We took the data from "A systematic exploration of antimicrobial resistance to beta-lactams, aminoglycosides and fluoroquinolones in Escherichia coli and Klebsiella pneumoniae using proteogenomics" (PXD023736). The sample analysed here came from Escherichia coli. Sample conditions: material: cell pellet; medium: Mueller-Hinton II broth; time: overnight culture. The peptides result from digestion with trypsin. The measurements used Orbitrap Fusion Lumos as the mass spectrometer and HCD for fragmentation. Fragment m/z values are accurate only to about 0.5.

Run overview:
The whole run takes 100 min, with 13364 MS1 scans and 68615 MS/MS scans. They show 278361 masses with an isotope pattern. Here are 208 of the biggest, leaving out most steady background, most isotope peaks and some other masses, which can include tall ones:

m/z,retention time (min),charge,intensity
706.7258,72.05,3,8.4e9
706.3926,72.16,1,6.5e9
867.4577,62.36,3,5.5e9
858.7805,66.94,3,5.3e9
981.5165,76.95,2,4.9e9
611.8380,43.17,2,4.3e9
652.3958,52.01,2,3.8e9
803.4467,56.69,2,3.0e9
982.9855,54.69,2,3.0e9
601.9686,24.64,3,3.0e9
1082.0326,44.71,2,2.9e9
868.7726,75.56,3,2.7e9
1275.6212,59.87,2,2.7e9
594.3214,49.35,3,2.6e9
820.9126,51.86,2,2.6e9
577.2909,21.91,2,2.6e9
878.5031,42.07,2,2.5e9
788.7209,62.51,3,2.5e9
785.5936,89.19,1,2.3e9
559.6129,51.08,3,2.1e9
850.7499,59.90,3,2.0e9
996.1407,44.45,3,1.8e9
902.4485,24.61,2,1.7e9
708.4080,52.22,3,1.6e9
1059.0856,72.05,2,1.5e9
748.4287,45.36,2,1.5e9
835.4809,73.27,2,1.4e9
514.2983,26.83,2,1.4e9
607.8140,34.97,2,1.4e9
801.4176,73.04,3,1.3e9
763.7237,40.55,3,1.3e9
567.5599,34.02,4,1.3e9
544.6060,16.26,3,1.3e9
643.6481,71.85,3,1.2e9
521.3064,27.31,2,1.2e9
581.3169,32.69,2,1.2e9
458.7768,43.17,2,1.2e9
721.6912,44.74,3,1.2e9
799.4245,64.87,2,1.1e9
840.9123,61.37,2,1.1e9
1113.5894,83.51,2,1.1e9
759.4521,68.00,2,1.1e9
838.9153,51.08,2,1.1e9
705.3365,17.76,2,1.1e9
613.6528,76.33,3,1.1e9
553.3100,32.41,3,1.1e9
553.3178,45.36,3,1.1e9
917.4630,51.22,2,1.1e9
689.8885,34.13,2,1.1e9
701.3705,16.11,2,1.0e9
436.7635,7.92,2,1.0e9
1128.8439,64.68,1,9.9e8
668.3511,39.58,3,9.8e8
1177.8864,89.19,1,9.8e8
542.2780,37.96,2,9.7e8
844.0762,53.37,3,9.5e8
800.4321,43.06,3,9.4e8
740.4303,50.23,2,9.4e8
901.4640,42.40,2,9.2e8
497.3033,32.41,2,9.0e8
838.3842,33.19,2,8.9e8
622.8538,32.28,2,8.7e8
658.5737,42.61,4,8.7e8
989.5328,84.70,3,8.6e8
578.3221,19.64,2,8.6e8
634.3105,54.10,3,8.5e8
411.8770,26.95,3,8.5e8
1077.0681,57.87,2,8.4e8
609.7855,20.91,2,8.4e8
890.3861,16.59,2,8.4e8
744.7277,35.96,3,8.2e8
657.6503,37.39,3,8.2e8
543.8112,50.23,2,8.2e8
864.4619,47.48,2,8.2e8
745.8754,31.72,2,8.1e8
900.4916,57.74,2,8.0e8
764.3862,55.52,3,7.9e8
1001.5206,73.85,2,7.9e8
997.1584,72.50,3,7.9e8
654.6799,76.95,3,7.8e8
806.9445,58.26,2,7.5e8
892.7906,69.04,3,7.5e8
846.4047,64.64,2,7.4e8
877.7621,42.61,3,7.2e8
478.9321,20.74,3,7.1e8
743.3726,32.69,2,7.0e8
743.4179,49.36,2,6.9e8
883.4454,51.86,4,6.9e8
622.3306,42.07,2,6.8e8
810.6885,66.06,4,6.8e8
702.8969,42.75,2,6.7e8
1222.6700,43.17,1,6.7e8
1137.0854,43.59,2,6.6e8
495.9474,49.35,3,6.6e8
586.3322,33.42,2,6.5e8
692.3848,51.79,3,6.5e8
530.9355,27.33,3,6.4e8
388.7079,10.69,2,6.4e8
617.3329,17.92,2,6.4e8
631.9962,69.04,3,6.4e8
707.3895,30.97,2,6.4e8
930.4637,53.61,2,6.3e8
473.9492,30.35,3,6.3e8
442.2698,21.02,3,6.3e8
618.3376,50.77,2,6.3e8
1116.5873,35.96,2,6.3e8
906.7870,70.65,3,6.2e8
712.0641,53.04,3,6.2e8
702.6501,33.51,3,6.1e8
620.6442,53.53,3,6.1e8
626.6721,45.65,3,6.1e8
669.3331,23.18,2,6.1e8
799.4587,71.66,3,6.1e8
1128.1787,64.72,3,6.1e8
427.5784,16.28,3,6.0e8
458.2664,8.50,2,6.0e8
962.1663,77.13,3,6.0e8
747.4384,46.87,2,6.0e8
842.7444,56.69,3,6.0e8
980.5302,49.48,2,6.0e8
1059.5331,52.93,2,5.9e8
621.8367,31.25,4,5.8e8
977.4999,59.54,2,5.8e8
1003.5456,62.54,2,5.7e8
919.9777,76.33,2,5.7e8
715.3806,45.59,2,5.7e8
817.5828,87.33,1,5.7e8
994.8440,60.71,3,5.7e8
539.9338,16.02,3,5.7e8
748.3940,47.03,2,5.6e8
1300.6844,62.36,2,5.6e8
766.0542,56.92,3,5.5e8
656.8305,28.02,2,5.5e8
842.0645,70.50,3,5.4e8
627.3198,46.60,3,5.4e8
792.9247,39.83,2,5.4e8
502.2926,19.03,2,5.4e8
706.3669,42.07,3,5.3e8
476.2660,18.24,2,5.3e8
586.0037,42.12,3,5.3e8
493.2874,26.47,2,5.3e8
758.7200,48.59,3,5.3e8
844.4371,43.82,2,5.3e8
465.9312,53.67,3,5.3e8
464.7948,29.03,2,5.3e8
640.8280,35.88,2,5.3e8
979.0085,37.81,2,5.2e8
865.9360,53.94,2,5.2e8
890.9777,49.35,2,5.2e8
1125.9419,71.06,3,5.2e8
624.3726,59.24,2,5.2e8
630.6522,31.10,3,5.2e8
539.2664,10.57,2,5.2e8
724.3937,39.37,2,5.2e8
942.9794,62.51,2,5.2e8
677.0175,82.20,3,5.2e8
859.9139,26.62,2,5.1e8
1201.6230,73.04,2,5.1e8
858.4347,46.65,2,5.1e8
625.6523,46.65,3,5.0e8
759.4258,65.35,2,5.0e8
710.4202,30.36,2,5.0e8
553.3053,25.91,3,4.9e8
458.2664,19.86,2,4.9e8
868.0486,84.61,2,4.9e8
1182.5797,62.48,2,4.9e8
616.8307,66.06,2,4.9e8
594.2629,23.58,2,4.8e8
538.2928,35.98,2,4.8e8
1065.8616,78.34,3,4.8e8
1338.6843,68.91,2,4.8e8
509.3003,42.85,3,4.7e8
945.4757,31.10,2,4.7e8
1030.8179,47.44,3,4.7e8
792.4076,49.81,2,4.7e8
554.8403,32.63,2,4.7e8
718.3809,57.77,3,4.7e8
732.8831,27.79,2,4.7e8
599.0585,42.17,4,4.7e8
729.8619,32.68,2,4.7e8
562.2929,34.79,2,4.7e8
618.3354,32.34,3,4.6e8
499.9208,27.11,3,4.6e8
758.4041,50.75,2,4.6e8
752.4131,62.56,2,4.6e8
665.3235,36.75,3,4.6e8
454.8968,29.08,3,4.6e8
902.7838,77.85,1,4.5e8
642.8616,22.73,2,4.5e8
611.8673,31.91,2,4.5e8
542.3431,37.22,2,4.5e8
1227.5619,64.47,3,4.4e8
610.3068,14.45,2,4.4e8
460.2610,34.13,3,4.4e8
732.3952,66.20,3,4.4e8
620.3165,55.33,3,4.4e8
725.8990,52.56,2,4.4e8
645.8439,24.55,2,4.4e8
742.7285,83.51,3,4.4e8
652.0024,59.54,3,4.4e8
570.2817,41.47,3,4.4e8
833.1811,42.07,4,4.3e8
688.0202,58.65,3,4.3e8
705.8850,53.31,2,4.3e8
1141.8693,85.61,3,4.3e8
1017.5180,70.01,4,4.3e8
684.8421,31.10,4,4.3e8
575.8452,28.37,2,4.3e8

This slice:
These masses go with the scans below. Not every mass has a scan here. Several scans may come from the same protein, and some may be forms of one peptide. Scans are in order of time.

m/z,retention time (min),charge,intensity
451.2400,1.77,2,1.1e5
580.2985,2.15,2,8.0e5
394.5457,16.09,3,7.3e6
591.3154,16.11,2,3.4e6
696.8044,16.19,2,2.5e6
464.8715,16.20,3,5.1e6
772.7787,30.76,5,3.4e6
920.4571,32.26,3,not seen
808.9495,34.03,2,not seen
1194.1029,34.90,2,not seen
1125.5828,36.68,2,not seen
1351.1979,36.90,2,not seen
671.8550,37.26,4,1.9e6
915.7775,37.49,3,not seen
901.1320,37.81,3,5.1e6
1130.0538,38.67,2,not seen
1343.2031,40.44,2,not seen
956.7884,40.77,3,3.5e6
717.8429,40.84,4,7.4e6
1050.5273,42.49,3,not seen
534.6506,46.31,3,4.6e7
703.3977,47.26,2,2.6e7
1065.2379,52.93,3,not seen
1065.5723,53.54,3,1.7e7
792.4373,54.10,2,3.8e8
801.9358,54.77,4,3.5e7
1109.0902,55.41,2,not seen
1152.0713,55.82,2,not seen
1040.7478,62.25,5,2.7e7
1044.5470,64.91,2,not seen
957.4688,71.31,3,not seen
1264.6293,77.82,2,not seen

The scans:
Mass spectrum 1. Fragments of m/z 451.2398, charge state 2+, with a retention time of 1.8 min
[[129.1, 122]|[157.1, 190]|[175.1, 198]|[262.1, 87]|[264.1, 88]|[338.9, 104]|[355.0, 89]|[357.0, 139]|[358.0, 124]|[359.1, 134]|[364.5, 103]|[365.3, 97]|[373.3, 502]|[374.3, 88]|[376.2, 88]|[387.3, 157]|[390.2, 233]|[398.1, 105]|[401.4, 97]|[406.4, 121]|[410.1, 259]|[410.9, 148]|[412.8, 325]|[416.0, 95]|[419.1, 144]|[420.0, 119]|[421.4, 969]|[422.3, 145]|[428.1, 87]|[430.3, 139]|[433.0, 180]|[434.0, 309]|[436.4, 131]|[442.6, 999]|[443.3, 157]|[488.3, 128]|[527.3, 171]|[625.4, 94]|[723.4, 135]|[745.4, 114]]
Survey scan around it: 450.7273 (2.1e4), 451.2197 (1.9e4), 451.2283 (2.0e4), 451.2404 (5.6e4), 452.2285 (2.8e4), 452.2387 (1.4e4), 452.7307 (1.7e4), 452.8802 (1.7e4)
Interpreted peaks:
442.6  precursor-H2O²⁺
373.3  b3
175.1  y1
157.1  y1-H2O
430.3  y4
359.1  y3
374.3  b3 13C
Likeliest peptide: EDQVAALR [50%]

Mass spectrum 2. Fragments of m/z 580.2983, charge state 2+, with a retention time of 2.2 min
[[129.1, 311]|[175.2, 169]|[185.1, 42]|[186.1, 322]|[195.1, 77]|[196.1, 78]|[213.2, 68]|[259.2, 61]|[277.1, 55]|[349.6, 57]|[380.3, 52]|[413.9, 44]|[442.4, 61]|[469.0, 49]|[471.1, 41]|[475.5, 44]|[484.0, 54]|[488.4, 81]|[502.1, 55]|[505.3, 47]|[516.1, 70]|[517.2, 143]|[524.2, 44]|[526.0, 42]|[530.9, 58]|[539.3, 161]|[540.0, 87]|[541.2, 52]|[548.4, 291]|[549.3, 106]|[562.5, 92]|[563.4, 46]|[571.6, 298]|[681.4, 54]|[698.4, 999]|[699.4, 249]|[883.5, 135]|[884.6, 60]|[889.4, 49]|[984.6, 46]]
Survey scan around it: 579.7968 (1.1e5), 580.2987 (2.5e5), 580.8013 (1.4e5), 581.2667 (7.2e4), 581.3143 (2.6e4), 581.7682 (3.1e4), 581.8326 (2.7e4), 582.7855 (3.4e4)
Interpreted peaks:
698.4  y6
571.6  precursor-H2O²⁺
699.4  y6 13C
175.2  y1
883.5  y8
488.4  y4
442.4  y8²⁺
259.2  b2-H2O
884.6  y8 13C
349.6  y6²⁺
277.1  b2
681.4  y6-NH3
413.9  y7²⁺
Likeliest peptide: EM[Oxidation]GKPINQAR [99%]

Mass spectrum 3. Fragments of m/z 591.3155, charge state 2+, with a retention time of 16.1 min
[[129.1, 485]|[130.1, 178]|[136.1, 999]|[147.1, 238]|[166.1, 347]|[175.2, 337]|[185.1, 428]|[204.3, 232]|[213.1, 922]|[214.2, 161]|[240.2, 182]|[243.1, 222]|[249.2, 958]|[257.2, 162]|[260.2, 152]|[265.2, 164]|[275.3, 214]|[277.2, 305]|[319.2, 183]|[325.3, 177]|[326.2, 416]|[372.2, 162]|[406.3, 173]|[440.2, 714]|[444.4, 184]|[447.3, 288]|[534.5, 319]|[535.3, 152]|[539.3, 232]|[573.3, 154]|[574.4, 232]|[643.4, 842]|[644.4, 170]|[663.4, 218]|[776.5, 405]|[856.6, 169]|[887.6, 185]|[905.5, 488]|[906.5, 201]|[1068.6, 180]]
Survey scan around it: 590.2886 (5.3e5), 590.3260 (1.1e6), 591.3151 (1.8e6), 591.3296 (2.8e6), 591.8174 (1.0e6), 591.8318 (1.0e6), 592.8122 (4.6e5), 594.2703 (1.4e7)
Interpreted peaks:
136.1  Imm-Y
249.2  a2
905.5  y7
129.1  y1-H2O
776.5  y6
534.5  y4
277.2  b2
147.1  y1
663.4  y5
275.3  y2
906.5  y7 13C
887.6  y7-H2O
444.4  y7-H2O²⁺
1068.6  y8
406.3  b3
257.2  y2-H2O
260.2  b2-NH3
Likeliest peptide: LYELEMQKK [99%]

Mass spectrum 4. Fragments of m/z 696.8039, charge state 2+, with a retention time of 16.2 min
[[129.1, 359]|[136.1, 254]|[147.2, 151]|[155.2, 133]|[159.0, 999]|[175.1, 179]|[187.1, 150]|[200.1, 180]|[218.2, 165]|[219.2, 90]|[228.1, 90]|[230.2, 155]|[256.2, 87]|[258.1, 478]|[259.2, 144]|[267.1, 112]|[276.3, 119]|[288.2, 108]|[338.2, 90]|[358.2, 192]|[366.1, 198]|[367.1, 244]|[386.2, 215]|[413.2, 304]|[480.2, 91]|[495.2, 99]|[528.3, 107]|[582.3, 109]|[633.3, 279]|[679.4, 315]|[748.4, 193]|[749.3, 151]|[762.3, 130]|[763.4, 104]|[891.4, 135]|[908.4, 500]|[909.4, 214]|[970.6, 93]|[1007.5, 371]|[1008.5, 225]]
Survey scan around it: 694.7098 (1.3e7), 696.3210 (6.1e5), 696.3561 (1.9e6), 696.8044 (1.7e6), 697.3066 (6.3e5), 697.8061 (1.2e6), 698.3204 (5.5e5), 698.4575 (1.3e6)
Interpreted peaks:
159.0  Imm-W
908.4  y7
258.1  y2-H2O
1007.5  y8
129.1  b2
413.2  y3
136.1  Imm-Y
1008.5  y8 13C
386.2  b4
909.4  y7 13C
748.4  y6
358.2  a4
200.1  b3
147.2  y1
891.4  y7-NH3
276.3  y2
528.3  y4
Likeliest peptide: GAAWVC[Carbamidomethyl]GYDHEK [99%]

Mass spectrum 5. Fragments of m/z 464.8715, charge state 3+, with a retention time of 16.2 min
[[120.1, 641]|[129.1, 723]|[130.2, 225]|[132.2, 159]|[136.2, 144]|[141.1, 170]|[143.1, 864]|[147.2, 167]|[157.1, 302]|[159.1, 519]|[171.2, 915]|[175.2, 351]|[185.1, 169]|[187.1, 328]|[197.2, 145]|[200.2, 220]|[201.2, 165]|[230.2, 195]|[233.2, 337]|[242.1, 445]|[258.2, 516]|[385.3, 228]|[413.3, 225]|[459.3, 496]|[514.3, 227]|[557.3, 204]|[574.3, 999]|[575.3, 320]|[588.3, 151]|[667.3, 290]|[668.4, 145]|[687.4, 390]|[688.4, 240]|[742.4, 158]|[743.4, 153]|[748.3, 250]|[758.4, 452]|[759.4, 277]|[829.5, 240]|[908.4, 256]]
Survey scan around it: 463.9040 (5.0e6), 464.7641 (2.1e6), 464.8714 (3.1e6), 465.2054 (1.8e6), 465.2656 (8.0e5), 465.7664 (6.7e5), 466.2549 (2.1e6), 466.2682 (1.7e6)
The same neutral mass as scan 4, in a different charge state and at about the same time. The peaks in common include that scan's b2, b3, y1, y3, y6 and y7.
Interpreted peaks:
129.1  b2
159.1  Imm-W
459.3  precursor-H2O³⁺
908.4  y7
748.3  y6
413.3  y3
200.2  b3
147.2  y1
588.3  y9-H2O²⁺
136.2  Imm-Y
Likeliest peptide: GAAWVC[Carbamidomethyl]GYDHEK [99%]

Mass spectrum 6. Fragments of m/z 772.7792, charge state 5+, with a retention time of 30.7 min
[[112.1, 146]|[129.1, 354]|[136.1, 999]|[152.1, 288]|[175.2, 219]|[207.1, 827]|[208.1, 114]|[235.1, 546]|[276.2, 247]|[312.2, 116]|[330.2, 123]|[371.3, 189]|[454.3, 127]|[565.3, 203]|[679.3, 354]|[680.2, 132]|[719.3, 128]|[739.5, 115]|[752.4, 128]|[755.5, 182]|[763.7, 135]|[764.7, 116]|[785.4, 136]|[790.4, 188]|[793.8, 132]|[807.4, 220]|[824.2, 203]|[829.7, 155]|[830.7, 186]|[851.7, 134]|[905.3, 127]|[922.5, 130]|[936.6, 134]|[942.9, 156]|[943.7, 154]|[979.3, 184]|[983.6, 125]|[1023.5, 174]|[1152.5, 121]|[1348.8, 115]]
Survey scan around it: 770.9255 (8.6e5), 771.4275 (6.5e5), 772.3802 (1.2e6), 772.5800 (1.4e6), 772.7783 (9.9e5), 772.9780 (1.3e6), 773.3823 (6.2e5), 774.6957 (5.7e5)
Interpreted peaks: nothing assigned
Likeliest peptide: none found

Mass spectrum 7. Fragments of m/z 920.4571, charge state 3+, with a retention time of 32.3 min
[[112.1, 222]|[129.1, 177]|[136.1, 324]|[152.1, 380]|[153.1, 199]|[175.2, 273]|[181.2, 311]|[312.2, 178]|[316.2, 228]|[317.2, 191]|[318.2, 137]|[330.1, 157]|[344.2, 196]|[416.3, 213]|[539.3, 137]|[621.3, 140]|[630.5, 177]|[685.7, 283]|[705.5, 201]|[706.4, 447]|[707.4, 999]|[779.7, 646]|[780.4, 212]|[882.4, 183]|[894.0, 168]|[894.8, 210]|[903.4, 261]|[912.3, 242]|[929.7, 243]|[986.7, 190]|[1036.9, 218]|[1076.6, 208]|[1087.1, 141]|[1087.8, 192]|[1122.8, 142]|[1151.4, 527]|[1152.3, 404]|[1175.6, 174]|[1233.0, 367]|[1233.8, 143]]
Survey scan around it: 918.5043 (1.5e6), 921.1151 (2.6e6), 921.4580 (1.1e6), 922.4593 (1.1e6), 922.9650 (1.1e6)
Interpreted peaks: nothing assigned
Likeliest peptide: no reliable match

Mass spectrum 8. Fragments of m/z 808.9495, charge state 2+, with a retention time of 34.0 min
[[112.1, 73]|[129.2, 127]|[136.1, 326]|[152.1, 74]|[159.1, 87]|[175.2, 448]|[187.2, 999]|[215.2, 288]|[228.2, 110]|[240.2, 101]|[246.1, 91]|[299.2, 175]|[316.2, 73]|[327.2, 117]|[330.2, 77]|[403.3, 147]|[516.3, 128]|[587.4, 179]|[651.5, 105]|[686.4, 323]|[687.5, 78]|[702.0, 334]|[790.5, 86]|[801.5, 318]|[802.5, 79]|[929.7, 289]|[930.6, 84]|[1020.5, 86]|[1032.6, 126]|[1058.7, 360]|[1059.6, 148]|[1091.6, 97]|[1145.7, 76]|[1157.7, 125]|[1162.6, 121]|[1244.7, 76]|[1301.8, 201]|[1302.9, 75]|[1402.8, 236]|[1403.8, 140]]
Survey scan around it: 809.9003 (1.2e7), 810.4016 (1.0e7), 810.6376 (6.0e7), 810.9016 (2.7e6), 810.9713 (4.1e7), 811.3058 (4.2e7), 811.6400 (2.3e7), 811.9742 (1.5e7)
Interpreted peaks:
187.2  a2
175.2  y1
1058.7  y9
702.0  y13²⁺
686.4  y6
801.5  y7
929.7  y8
215.2  b2
1402.8  y13
1301.8  y12
587.4  y5
299.2  b3-NH3
1059.6  y9 13C
403.3  y3
1403.8  y13 13C
516.3  y4
1157.7  y10
651.5  y12²⁺
930.6  y8 13C
802.5  y7 13C
687.5  y6 13C
1244.7  y11
1302.9  y12 13C
316.2  b3
Likeliest peptide: TITGSVEKDVAIIDR [99%]

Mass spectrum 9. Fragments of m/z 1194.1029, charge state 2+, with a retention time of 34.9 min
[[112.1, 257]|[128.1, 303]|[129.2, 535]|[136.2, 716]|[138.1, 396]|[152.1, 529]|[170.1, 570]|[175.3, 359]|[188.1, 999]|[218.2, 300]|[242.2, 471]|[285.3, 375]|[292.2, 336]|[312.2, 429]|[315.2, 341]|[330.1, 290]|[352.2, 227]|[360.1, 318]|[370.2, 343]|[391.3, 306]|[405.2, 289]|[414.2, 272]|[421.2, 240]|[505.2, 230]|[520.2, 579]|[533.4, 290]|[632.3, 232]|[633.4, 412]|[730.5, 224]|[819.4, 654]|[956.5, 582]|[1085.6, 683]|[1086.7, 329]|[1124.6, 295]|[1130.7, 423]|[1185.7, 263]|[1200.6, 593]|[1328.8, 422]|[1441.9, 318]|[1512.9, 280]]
Interpreted peaks:
136.2  Imm-Y
1085.6  y8
819.4  y6
1200.6  y9
956.5  y7
520.2  y4
242.2  b2
1328.8  y10
633.4  y5
285.3  y2-H2O
175.3  y1
370.2  b3
1086.7  y8 13C
360.1  y3
1441.9  y11
533.4  b4
1512.9  y12
632.3  b5
505.2  a4
352.2  b3-H2O
Likeliest peptide: KLQYVNEALKDEHWIC[Carbamidomethyl]GQR [99%]

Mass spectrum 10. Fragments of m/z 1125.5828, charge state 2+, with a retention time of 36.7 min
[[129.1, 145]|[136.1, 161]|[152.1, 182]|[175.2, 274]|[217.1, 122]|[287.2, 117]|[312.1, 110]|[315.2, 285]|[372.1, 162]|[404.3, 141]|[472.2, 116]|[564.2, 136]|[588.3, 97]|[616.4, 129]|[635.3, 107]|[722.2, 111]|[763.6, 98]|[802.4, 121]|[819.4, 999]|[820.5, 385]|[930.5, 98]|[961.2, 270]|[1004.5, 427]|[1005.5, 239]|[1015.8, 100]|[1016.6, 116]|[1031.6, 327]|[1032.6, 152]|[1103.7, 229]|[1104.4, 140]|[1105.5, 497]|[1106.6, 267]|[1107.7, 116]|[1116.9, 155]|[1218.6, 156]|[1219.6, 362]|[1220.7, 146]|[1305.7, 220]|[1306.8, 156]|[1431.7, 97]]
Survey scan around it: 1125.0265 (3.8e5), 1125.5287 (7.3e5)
Interpreted peaks:
819.4  b7
1004.5  y8-NH3
820.5  b7 13C
1219.6  y10
1031.6  b9
175.2  y1
1005.5  y8-NH3 13C
136.1  Imm-Y
1116.9  precursor-H2O²⁺
1032.6  b9 13C
1220.7  y10 13C
802.4  b7-NH3
472.2  y4
635.3  a6
763.6  y6
1431.7  y12
Likeliest peptide: GFTPLFRPDTPEEYKPTVR [90%]

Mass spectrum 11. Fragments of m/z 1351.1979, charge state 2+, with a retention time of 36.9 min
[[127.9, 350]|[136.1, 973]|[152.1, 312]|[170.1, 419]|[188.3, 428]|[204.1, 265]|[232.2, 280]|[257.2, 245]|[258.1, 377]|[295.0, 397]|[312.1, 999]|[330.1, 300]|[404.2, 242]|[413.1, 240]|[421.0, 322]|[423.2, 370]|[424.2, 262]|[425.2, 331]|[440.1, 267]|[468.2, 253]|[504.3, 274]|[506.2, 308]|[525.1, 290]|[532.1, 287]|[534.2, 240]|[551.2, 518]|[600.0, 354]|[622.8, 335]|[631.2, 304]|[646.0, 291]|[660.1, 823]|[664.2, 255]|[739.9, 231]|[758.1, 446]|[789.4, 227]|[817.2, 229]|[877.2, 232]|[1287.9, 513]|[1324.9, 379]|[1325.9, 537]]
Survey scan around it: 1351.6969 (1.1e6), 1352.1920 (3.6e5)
Interpreted peaks:
551.2  b4
295.0  b2
1324.9  y12
423.2  b3
504.3  y4-NH3
534.2  b4-NH3
Likeliest peptide: M[Oxidation]FQQEVTITAPN[Deamidated]GLHTRPAAQFVK [50%] / M[Oxidation]FQQEVTITAPNGLHTRPAAQFVK selected as M+1 [5%]

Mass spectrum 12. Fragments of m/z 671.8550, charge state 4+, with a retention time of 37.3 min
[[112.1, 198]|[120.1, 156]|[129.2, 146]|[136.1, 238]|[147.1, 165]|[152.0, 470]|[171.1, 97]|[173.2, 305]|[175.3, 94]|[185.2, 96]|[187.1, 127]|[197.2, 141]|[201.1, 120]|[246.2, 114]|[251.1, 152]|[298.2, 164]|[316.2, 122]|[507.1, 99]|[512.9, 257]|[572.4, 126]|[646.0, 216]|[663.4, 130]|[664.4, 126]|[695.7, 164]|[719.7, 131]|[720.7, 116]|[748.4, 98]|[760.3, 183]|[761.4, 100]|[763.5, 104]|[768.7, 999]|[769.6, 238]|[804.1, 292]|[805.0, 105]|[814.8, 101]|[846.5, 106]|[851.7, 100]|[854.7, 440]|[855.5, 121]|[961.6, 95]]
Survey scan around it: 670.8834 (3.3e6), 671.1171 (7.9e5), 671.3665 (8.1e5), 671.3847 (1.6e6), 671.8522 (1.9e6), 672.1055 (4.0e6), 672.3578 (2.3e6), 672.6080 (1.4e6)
Interpreted peaks:
768.7  y14²⁺
854.7  y16²⁺
804.1  y15²⁺
512.9  y14³⁺
760.3  y7 or y21³⁺
147.1  y1
120.1  Imm-F
251.1  a2
129.2  y1-H2O
197.2  y3²⁺
663.4  y6
246.2  y2
763.5  b6
961.6  y18²⁺
Likeliest peptide: MFQQEVTITAPNGLHTRPAAQFVK [99%]

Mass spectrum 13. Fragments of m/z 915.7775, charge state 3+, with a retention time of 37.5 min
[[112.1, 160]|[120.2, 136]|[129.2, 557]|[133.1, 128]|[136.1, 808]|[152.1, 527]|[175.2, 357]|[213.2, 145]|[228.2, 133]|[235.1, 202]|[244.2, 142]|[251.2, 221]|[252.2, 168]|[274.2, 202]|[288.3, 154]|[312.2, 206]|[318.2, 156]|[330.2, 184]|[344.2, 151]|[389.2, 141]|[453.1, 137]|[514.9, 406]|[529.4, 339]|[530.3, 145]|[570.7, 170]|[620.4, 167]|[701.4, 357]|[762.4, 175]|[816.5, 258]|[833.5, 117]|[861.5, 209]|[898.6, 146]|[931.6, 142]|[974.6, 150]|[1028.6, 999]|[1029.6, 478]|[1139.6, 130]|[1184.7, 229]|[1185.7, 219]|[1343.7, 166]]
Interpreted peaks:
1028.6  y9
136.1  Imm-Y
1029.6  y9 13C
514.9  y9²⁺
175.2  y1
701.4  y6
529.4  y4
816.5  y7
861.5  b8
762.4  b7
288.3  y2
974.6  b9
530.3  y4 13C
931.6  y8
228.2  b2
1139.6  y10-NH3
Likeliest peptide: VKENAGYVIYEC[Carbamidomethyl]YQPDDGDKLIR [98%]

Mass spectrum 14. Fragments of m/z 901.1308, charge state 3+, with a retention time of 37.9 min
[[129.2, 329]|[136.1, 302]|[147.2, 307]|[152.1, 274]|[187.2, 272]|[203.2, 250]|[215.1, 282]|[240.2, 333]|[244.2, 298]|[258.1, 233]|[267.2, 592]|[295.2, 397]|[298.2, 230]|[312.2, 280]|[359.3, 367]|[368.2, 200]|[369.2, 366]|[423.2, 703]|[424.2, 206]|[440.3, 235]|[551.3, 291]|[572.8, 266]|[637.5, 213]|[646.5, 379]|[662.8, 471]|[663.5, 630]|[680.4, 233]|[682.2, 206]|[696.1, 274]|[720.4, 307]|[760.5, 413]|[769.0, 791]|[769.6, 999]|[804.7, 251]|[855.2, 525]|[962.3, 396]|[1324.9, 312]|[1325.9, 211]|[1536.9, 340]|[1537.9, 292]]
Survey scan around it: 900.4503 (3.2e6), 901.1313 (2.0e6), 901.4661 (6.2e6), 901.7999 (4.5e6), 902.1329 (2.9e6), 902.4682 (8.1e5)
Relative to scan 12, the neutral mass is about 16.98 Da heavier. Shared peaks include scan 12's y1, y6 and y14²⁺.
Interpreted peaks:
769.0  y14²⁺
423.2  b3
663.5  y6
267.2  a2
855.2  y16²⁺
662.8  y12²⁺
760.5  y7
295.2  b2
962.3  y18²⁺
1536.9  y14
129.2  y1-H2O
1324.9  y12
147.2  y1
720.4  y13²⁺
1537.9  y14 13C
551.3  b4
804.7  y15²⁺
680.4  b5
1325.9  y12 13C
424.2  b3 13C
Likeliest peptide: M[Oxidation]FQQEVTITAPN[Deamidated]GLHTRPAAQFVK [90%]

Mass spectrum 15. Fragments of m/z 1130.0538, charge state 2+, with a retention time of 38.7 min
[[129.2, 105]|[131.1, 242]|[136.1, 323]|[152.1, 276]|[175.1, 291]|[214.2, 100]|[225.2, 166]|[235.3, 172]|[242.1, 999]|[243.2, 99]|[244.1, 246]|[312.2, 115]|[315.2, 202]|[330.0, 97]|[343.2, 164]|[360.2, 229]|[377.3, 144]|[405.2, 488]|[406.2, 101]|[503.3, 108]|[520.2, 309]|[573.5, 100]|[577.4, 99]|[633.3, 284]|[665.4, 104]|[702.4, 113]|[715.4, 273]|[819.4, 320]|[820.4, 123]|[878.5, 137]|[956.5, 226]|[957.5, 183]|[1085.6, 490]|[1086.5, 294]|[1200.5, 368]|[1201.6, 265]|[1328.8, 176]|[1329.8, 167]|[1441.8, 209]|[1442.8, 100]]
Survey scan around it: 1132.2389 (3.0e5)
Relative to scan 9, this peptide measures about 128.10 Da lighter. Shared peaks include that scan's y4, y5, y6, y7, y8, y9, y10 and y11. Shifted by that mass: scan 9's b3 to 242.1 (b2 here), b4 to 405.2 (b3 here).
Interpreted peaks:
242.1  b2
1085.6  y8
405.2  b3
1200.5  y9
136.1  Imm-Y
819.4  y6
520.2  y4
1086.5  y8 13C
175.1  y1
633.3  y5
1201.6  y9 13C
360.2  y3
956.5  y7
1441.8  y11
1328.8  y10
1329.8  y10 13C
225.2  b2-NH3
343.2  y3-NH3
377.3  a3
878.5  y14²⁺
820.4  y6 13C
503.3  y4-NH3
406.2  b3 13C
1442.8  y11 13C
214.2  a2
Likeliest peptide: LQYVNEALKDEHWIC[Carbamidomethyl]GQR [99%]

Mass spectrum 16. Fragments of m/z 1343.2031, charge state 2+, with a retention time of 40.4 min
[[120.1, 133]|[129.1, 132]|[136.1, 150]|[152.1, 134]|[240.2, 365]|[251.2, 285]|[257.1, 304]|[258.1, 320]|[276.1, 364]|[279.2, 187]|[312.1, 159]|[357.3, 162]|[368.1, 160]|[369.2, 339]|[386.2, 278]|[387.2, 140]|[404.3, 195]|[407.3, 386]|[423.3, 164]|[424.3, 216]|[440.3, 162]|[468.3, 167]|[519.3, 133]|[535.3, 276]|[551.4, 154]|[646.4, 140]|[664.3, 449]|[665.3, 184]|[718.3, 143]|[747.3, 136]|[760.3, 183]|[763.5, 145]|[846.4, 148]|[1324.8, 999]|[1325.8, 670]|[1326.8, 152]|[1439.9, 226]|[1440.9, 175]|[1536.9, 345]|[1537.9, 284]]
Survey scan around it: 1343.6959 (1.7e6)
Interpreted peaks:
1324.8  y12
1325.8  y12 13C
664.3  b5
407.3  b3
1536.9  y14
251.2  a2
1537.9  y14 13C
535.3  b4
1439.9  y13
279.2  b2
665.3  b5 13C
1440.9  y13 13C
846.4  b7-H2O
763.5  b6
646.4  b5-H2O or y6-NH3
120.1  Imm-F
129.1  y1-H2O
Likeliest peptide: MFQQEVTITAPN[Deamidated]GLHTRPAAQFVK [35%]

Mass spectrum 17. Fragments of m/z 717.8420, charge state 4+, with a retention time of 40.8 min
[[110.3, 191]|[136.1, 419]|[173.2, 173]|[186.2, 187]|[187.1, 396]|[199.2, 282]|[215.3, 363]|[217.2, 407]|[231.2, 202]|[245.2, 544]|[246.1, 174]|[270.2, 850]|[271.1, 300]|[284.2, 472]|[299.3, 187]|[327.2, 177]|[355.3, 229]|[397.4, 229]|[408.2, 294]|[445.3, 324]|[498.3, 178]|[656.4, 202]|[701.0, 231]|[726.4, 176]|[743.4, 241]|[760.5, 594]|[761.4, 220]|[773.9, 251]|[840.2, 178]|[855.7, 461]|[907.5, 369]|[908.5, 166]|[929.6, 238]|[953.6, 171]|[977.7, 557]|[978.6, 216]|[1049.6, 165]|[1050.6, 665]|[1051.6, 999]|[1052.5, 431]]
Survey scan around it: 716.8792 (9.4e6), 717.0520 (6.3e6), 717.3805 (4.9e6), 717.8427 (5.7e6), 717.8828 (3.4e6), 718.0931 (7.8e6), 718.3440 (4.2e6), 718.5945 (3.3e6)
Interpreted peaks:
1051.6  y8-NH3
1050.6  y8-H2O
977.7  y15²⁺
284.2  y2
855.7  y13²⁺
1052.5  y8-NH3 13C
136.1  Imm-Y
187.1  a2
215.3  b2
445.3  b4
199.2  y3²⁺
773.9  y12²⁺
743.4  b7
397.4  y3
110.3  Imm-H
726.4  b7-NH3
953.6  y7
Likeliest peptide: ITTEIANATPFYYAEDDHQQYLHK [99%]

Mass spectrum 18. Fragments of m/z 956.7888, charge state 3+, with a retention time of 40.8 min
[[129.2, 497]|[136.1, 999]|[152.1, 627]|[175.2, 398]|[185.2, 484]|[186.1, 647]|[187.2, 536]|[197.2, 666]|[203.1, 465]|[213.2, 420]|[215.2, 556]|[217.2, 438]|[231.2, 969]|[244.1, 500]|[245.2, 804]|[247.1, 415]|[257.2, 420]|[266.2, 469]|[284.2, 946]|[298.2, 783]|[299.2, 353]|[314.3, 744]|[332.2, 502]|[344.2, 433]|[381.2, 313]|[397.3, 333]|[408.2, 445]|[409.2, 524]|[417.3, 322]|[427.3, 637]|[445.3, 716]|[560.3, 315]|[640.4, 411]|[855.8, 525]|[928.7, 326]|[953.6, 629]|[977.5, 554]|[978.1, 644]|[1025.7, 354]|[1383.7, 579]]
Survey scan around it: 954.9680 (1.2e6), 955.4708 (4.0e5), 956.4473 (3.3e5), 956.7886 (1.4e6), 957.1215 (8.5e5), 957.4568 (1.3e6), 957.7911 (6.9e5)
The same neutral mass as scan 17, in a different charge state and at about the same time. Recurring here: that scan's b2, b4, y2, y3, y7, y13²⁺ and y15²⁺.
Interpreted peaks:
136.1  Imm-Y
284.2  y2
298.2  b3-H2O
445.3  b4
197.2  b2-H2O
427.3  b4-H2O
953.6  y7
1383.7  y11
215.2  b2
977.5  y15²⁺
855.8  y13²⁺
129.2  y1-H2O
266.2  y2-H2O
397.3  y3
560.3  y4
Likeliest peptide: ITTEIANATPFYYAEDDHQQYLHK [99%]

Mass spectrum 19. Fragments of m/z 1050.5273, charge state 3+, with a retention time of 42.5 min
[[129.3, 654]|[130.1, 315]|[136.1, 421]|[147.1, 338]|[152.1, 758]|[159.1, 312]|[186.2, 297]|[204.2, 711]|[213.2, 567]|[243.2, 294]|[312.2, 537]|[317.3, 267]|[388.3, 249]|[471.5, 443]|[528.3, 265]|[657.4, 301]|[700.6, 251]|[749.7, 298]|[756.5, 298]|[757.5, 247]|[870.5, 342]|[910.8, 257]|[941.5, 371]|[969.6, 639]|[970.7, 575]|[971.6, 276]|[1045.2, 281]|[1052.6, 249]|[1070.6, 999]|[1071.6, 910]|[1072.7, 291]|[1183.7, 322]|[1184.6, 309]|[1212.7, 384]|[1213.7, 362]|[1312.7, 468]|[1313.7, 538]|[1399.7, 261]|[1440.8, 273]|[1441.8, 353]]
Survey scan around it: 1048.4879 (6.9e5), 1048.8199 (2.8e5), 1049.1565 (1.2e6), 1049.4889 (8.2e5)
Interpreted peaks:
1070.6  b9
204.2  y2
969.6  y9
1312.7  b11
471.5  b8²⁺
1212.7  y11
941.5  b8
1213.7  y11 13C
870.5  b7
147.1  y1
1183.7  b10
159.1  Imm-W
657.4  b5
749.7  y13²⁺
756.5  b6
186.2  y2-H2O
1440.8  b12
317.3  y3
528.3  b4
910.8  y16-H2O²⁺
1052.6  b9-H2O
388.3  y4
Likeliest peptide: ERLEEVNAELEQPDVWNEPERAQALGK [99%]

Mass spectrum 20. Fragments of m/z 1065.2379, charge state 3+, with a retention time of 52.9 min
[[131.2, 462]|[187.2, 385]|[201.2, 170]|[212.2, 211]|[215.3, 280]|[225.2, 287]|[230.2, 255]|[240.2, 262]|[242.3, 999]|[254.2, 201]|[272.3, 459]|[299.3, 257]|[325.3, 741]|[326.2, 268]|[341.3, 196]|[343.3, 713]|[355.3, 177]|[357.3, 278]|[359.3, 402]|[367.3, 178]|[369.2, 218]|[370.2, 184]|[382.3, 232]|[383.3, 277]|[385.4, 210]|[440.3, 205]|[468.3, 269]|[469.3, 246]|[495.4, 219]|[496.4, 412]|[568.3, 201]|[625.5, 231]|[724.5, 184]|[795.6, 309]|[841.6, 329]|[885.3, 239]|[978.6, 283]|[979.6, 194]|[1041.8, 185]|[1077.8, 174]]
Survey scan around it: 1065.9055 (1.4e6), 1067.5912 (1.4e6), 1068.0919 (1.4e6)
Interpreted peaks:
242.3  b2
325.3  b3-H2O
343.3  b3
496.4  y4
359.3  y3
841.6  y15²⁺
795.6  y7
225.2  b2-NH3
885.3  y16²⁺
625.5  y5
495.4  b5-H2O
341.3  y3-H2O
1041.8  y19²⁺
724.5  y6
Likeliest peptide: LQTLGLTQGTVVTISAEGEDEQKAVEHLVK [90%]

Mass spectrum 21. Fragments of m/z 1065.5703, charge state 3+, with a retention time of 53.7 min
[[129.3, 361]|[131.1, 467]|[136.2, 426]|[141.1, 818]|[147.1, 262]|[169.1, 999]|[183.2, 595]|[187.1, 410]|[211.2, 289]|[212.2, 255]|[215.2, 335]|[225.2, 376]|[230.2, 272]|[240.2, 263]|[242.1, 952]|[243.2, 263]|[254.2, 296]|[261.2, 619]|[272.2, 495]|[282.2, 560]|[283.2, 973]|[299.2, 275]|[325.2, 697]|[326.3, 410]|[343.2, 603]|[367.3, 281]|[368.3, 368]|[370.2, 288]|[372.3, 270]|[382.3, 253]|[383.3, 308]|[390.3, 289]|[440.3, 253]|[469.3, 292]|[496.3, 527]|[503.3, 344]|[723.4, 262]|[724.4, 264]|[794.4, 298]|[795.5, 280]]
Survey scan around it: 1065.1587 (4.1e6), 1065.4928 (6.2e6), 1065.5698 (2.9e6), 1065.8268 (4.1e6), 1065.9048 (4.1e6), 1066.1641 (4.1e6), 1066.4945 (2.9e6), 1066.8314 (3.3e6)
Interpreted peaks:
242.1  b2
325.2  b3-H2O
343.2  b3
496.3  y4
724.4  y6
147.1  y1
Likeliest peptide: LQTLGLTQGTVVTISAEGEDEQKAVEHLVK selected as M+1 [55%]

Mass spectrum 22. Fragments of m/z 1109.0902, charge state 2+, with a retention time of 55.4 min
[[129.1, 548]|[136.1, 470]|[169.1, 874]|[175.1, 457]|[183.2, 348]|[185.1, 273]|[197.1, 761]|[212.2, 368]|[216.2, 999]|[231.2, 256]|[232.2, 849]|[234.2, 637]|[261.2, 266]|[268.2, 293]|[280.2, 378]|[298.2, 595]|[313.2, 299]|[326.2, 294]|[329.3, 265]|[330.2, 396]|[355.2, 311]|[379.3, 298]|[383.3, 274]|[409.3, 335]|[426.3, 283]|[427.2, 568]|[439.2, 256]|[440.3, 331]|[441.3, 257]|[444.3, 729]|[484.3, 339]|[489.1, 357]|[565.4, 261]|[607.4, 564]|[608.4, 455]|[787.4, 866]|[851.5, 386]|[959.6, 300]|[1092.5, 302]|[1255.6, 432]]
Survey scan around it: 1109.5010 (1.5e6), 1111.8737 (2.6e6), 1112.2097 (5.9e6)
Interpreted peaks:
444.3  y4
234.2  y2
129.1  y1-H2O
136.1  Imm-Y
183.2  b2-NH3
313.2  b3
426.3  y4-H2O
329.3  y3-H2O
Likeliest peptide: KALQPIYDLLENC[Carbamidomethyl]DVPISK selected as M+1 [60%]

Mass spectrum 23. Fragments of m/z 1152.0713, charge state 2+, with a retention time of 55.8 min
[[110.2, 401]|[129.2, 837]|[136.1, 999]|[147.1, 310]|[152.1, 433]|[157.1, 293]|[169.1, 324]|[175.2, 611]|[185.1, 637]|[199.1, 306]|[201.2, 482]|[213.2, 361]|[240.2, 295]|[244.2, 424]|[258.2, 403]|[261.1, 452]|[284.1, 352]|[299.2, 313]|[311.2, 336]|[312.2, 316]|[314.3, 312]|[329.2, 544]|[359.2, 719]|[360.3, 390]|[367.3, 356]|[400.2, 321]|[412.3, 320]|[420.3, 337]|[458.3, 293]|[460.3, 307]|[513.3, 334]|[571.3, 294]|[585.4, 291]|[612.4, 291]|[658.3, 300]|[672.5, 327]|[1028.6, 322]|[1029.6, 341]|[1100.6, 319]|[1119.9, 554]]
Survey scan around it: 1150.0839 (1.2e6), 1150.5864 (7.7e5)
Interpreted peaks:
136.1  Imm-Y
359.2  y3
185.1  b2
175.2  y1
110.2  Imm-H
1100.6  y10
299.2  b3
458.3  y4
157.1  a2 or y1-H2O
Likeliest peptide: ALNEEGISAWMLTGAYHVPSR selected as M+1 [65%]

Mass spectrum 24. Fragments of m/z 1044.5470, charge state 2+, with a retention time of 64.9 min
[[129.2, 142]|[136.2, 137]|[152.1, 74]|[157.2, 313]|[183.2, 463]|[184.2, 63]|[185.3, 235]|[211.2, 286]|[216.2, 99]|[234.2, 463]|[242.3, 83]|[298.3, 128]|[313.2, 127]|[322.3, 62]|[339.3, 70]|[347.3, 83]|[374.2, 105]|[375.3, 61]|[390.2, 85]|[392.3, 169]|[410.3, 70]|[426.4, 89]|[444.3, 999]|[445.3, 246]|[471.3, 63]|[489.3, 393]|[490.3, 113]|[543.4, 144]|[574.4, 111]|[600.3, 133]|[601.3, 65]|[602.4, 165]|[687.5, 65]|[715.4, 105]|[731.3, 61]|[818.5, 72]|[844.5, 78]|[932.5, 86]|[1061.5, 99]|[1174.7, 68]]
Interpreted peaks:
444.3  y4
234.2  y2
157.2  a2
445.3  y4 13C
185.3  b2
392.3  b4-H2O
543.4  y5
129.2  y1-H2O
136.2  Imm-Y
313.2  b3
1061.5  y9
216.2  y2-H2O
426.4  y4-H2O
932.5  y8
347.3  y3
818.5  y7
410.3  b4
1174.7  y10
Likeliest peptide: ALQPIYDLLENC[Carbamidomethyl]DVPISK [90%]

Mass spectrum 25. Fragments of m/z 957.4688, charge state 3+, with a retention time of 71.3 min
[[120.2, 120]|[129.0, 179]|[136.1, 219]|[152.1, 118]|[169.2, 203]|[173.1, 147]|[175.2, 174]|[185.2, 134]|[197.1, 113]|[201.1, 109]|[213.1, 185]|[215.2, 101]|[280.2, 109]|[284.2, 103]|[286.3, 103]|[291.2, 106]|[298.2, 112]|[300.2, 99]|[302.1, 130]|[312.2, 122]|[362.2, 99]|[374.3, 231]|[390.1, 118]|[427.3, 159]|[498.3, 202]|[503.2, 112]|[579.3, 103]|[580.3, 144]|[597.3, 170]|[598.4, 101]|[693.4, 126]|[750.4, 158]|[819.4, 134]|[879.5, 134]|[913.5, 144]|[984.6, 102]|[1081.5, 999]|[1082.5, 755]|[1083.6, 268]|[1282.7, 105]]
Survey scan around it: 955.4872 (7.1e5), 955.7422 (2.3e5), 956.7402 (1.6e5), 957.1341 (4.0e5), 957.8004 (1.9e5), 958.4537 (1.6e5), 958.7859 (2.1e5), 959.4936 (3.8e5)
Interpreted peaks: nothing assigned
Likeliest peptide: unidentified

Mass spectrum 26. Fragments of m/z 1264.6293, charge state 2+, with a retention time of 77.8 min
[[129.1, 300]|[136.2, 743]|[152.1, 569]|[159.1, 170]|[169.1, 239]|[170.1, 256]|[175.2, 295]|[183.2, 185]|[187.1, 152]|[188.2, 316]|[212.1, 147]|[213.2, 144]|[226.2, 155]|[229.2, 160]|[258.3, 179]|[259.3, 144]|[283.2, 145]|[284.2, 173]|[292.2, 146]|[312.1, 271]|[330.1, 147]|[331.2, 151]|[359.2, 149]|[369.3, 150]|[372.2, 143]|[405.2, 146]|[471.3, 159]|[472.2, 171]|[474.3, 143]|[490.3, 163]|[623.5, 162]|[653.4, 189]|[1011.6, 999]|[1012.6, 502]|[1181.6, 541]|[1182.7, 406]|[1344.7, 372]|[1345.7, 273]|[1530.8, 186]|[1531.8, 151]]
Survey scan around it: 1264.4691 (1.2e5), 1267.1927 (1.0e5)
Interpreted peaks:
1011.6  y8
136.2  Imm-Y
1181.6  y10
1012.6  y8 13C
1182.7  y10 13C
1344.7  y11
175.2  y1
1345.7  y11 13C
653.4  y5
1530.8  y12
258.3  y2-H2O
159.1  Imm-W
490.3  y4
229.2  b2
1531.8  y12 13C
212.1  b2-NH3
372.2  y3-NH3
Likeliest peptide: LDVGTGYQYWYGLPNFYTITR selected as M+1 [90%]

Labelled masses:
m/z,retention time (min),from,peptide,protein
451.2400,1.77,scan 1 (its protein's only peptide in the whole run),EDQVAALR (only a guess),"PTS mannose transporter subunit IID (A0A6N0NBR4), if the peptide is right (rests on one peptide)"
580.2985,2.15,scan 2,EM[Oxidation]GKPINQAR,sad
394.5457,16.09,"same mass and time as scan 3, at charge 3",LYELEMQKK,prfB
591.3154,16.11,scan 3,LYELEMQKK,prfB
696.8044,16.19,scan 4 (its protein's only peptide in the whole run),GAAWVC[Carbamidomethyl]GYDHEK,hycC (rests on one peptide)
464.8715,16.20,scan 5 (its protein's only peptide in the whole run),GAAWVC[Carbamidomethyl]GYDHEK,hycC (rests on one peptide)
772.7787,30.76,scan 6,unknown,-
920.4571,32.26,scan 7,unknown,-
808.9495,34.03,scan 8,TITGSVEKDVAIIDR,iadA
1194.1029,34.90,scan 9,KLQYVNEALKDEHWIC[Carbamidomethyl]GQR,gstA
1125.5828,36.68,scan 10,GFTPLFRPDTPEEYKPTVR,gstA
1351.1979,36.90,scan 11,M[Oxidation]FQQEVTITAPN[Deamidated]GLHTRPAAQFVK (uncertain),"ptsH, if the peptide is right"
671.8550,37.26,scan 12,MFQQEVTITAPNGLHTRPAAQFVK,ptsH
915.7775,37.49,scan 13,VKENAGYVIYEC[Carbamidomethyl]YQPDDGDKLIR,rlmM
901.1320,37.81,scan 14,M[Oxidation]FQQEVTITAPN[Deamidated]GLHTRPAAQFVK,ptsH
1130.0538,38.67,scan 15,LQYVNEALKDEHWIC[Carbamidomethyl]GQR,gstA
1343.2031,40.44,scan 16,MFQQEVTITAPN[Deamidated]GLHTRPAAQFVK (only a guess),"ptsH, if the peptide is right"
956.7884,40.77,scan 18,ITTEIANATPFYYAEDDHQQYLHK,msrA
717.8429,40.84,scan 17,ITTEIANATPFYYAEDDHQQYLHK,msrA
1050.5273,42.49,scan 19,ERLEEVNAELEQPDVWNEPERAQALGK,prfB
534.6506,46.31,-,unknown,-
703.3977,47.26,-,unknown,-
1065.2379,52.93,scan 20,LQTLGLTQGTVVTISAEGEDEQKAVEHLVK,ptsH
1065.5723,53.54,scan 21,LQTLGLTQGTVVTISAEGEDEQKAVEHLVK selected as M+1 (uncertain),"ptsH, if the peptide is right"
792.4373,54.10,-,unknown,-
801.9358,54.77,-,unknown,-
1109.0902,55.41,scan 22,KALQPIYDLLENC[Carbamidomethyl]DVPISK selected as M+1 (uncertain),"iadA, if the peptide is right"
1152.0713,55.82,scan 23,ALNEEGISAWMLTGAYHVPSR selected as M+1 (uncertain),"iadA, if the peptide is right"
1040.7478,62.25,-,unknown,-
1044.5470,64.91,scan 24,ALQPIYDLLENC[Carbamidomethyl]DVPISK,iadA
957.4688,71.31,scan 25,unknown,-
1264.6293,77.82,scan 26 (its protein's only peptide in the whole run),LDVGTGYQYWYGLPNFYTITR selected as M+1,mltB (rests on one peptide)

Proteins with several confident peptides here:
- Scans 3 and 19: 2 peptides of Peptide chain release factor 2 (prfB, P66024). These scans cover residues 32-58 and 295-303 of its 365 residues.
- Scans 8 and 24: 2 peptides of Isoaspartyl dipeptidase (iadA, P39377). These scans cover residues 143-157 and 208-225 of its 390 residues. Scans 22 and 23 may belong here too.
- Scans 9, 10 and 15: 3 peptides of Glutathione S-transferase GstA (gstA, P0A9D3). These scans cover residues 108-126 and 132-150 of its 201 residues.
- Scans 12, 14 and 20: 2 peptides of Phosphocarrier protein HPr (ptsH, P0AA06). These scans cover residues 1-24 and 50-79 of its 85 residues. Scans 11, 16 and 21 may belong here too.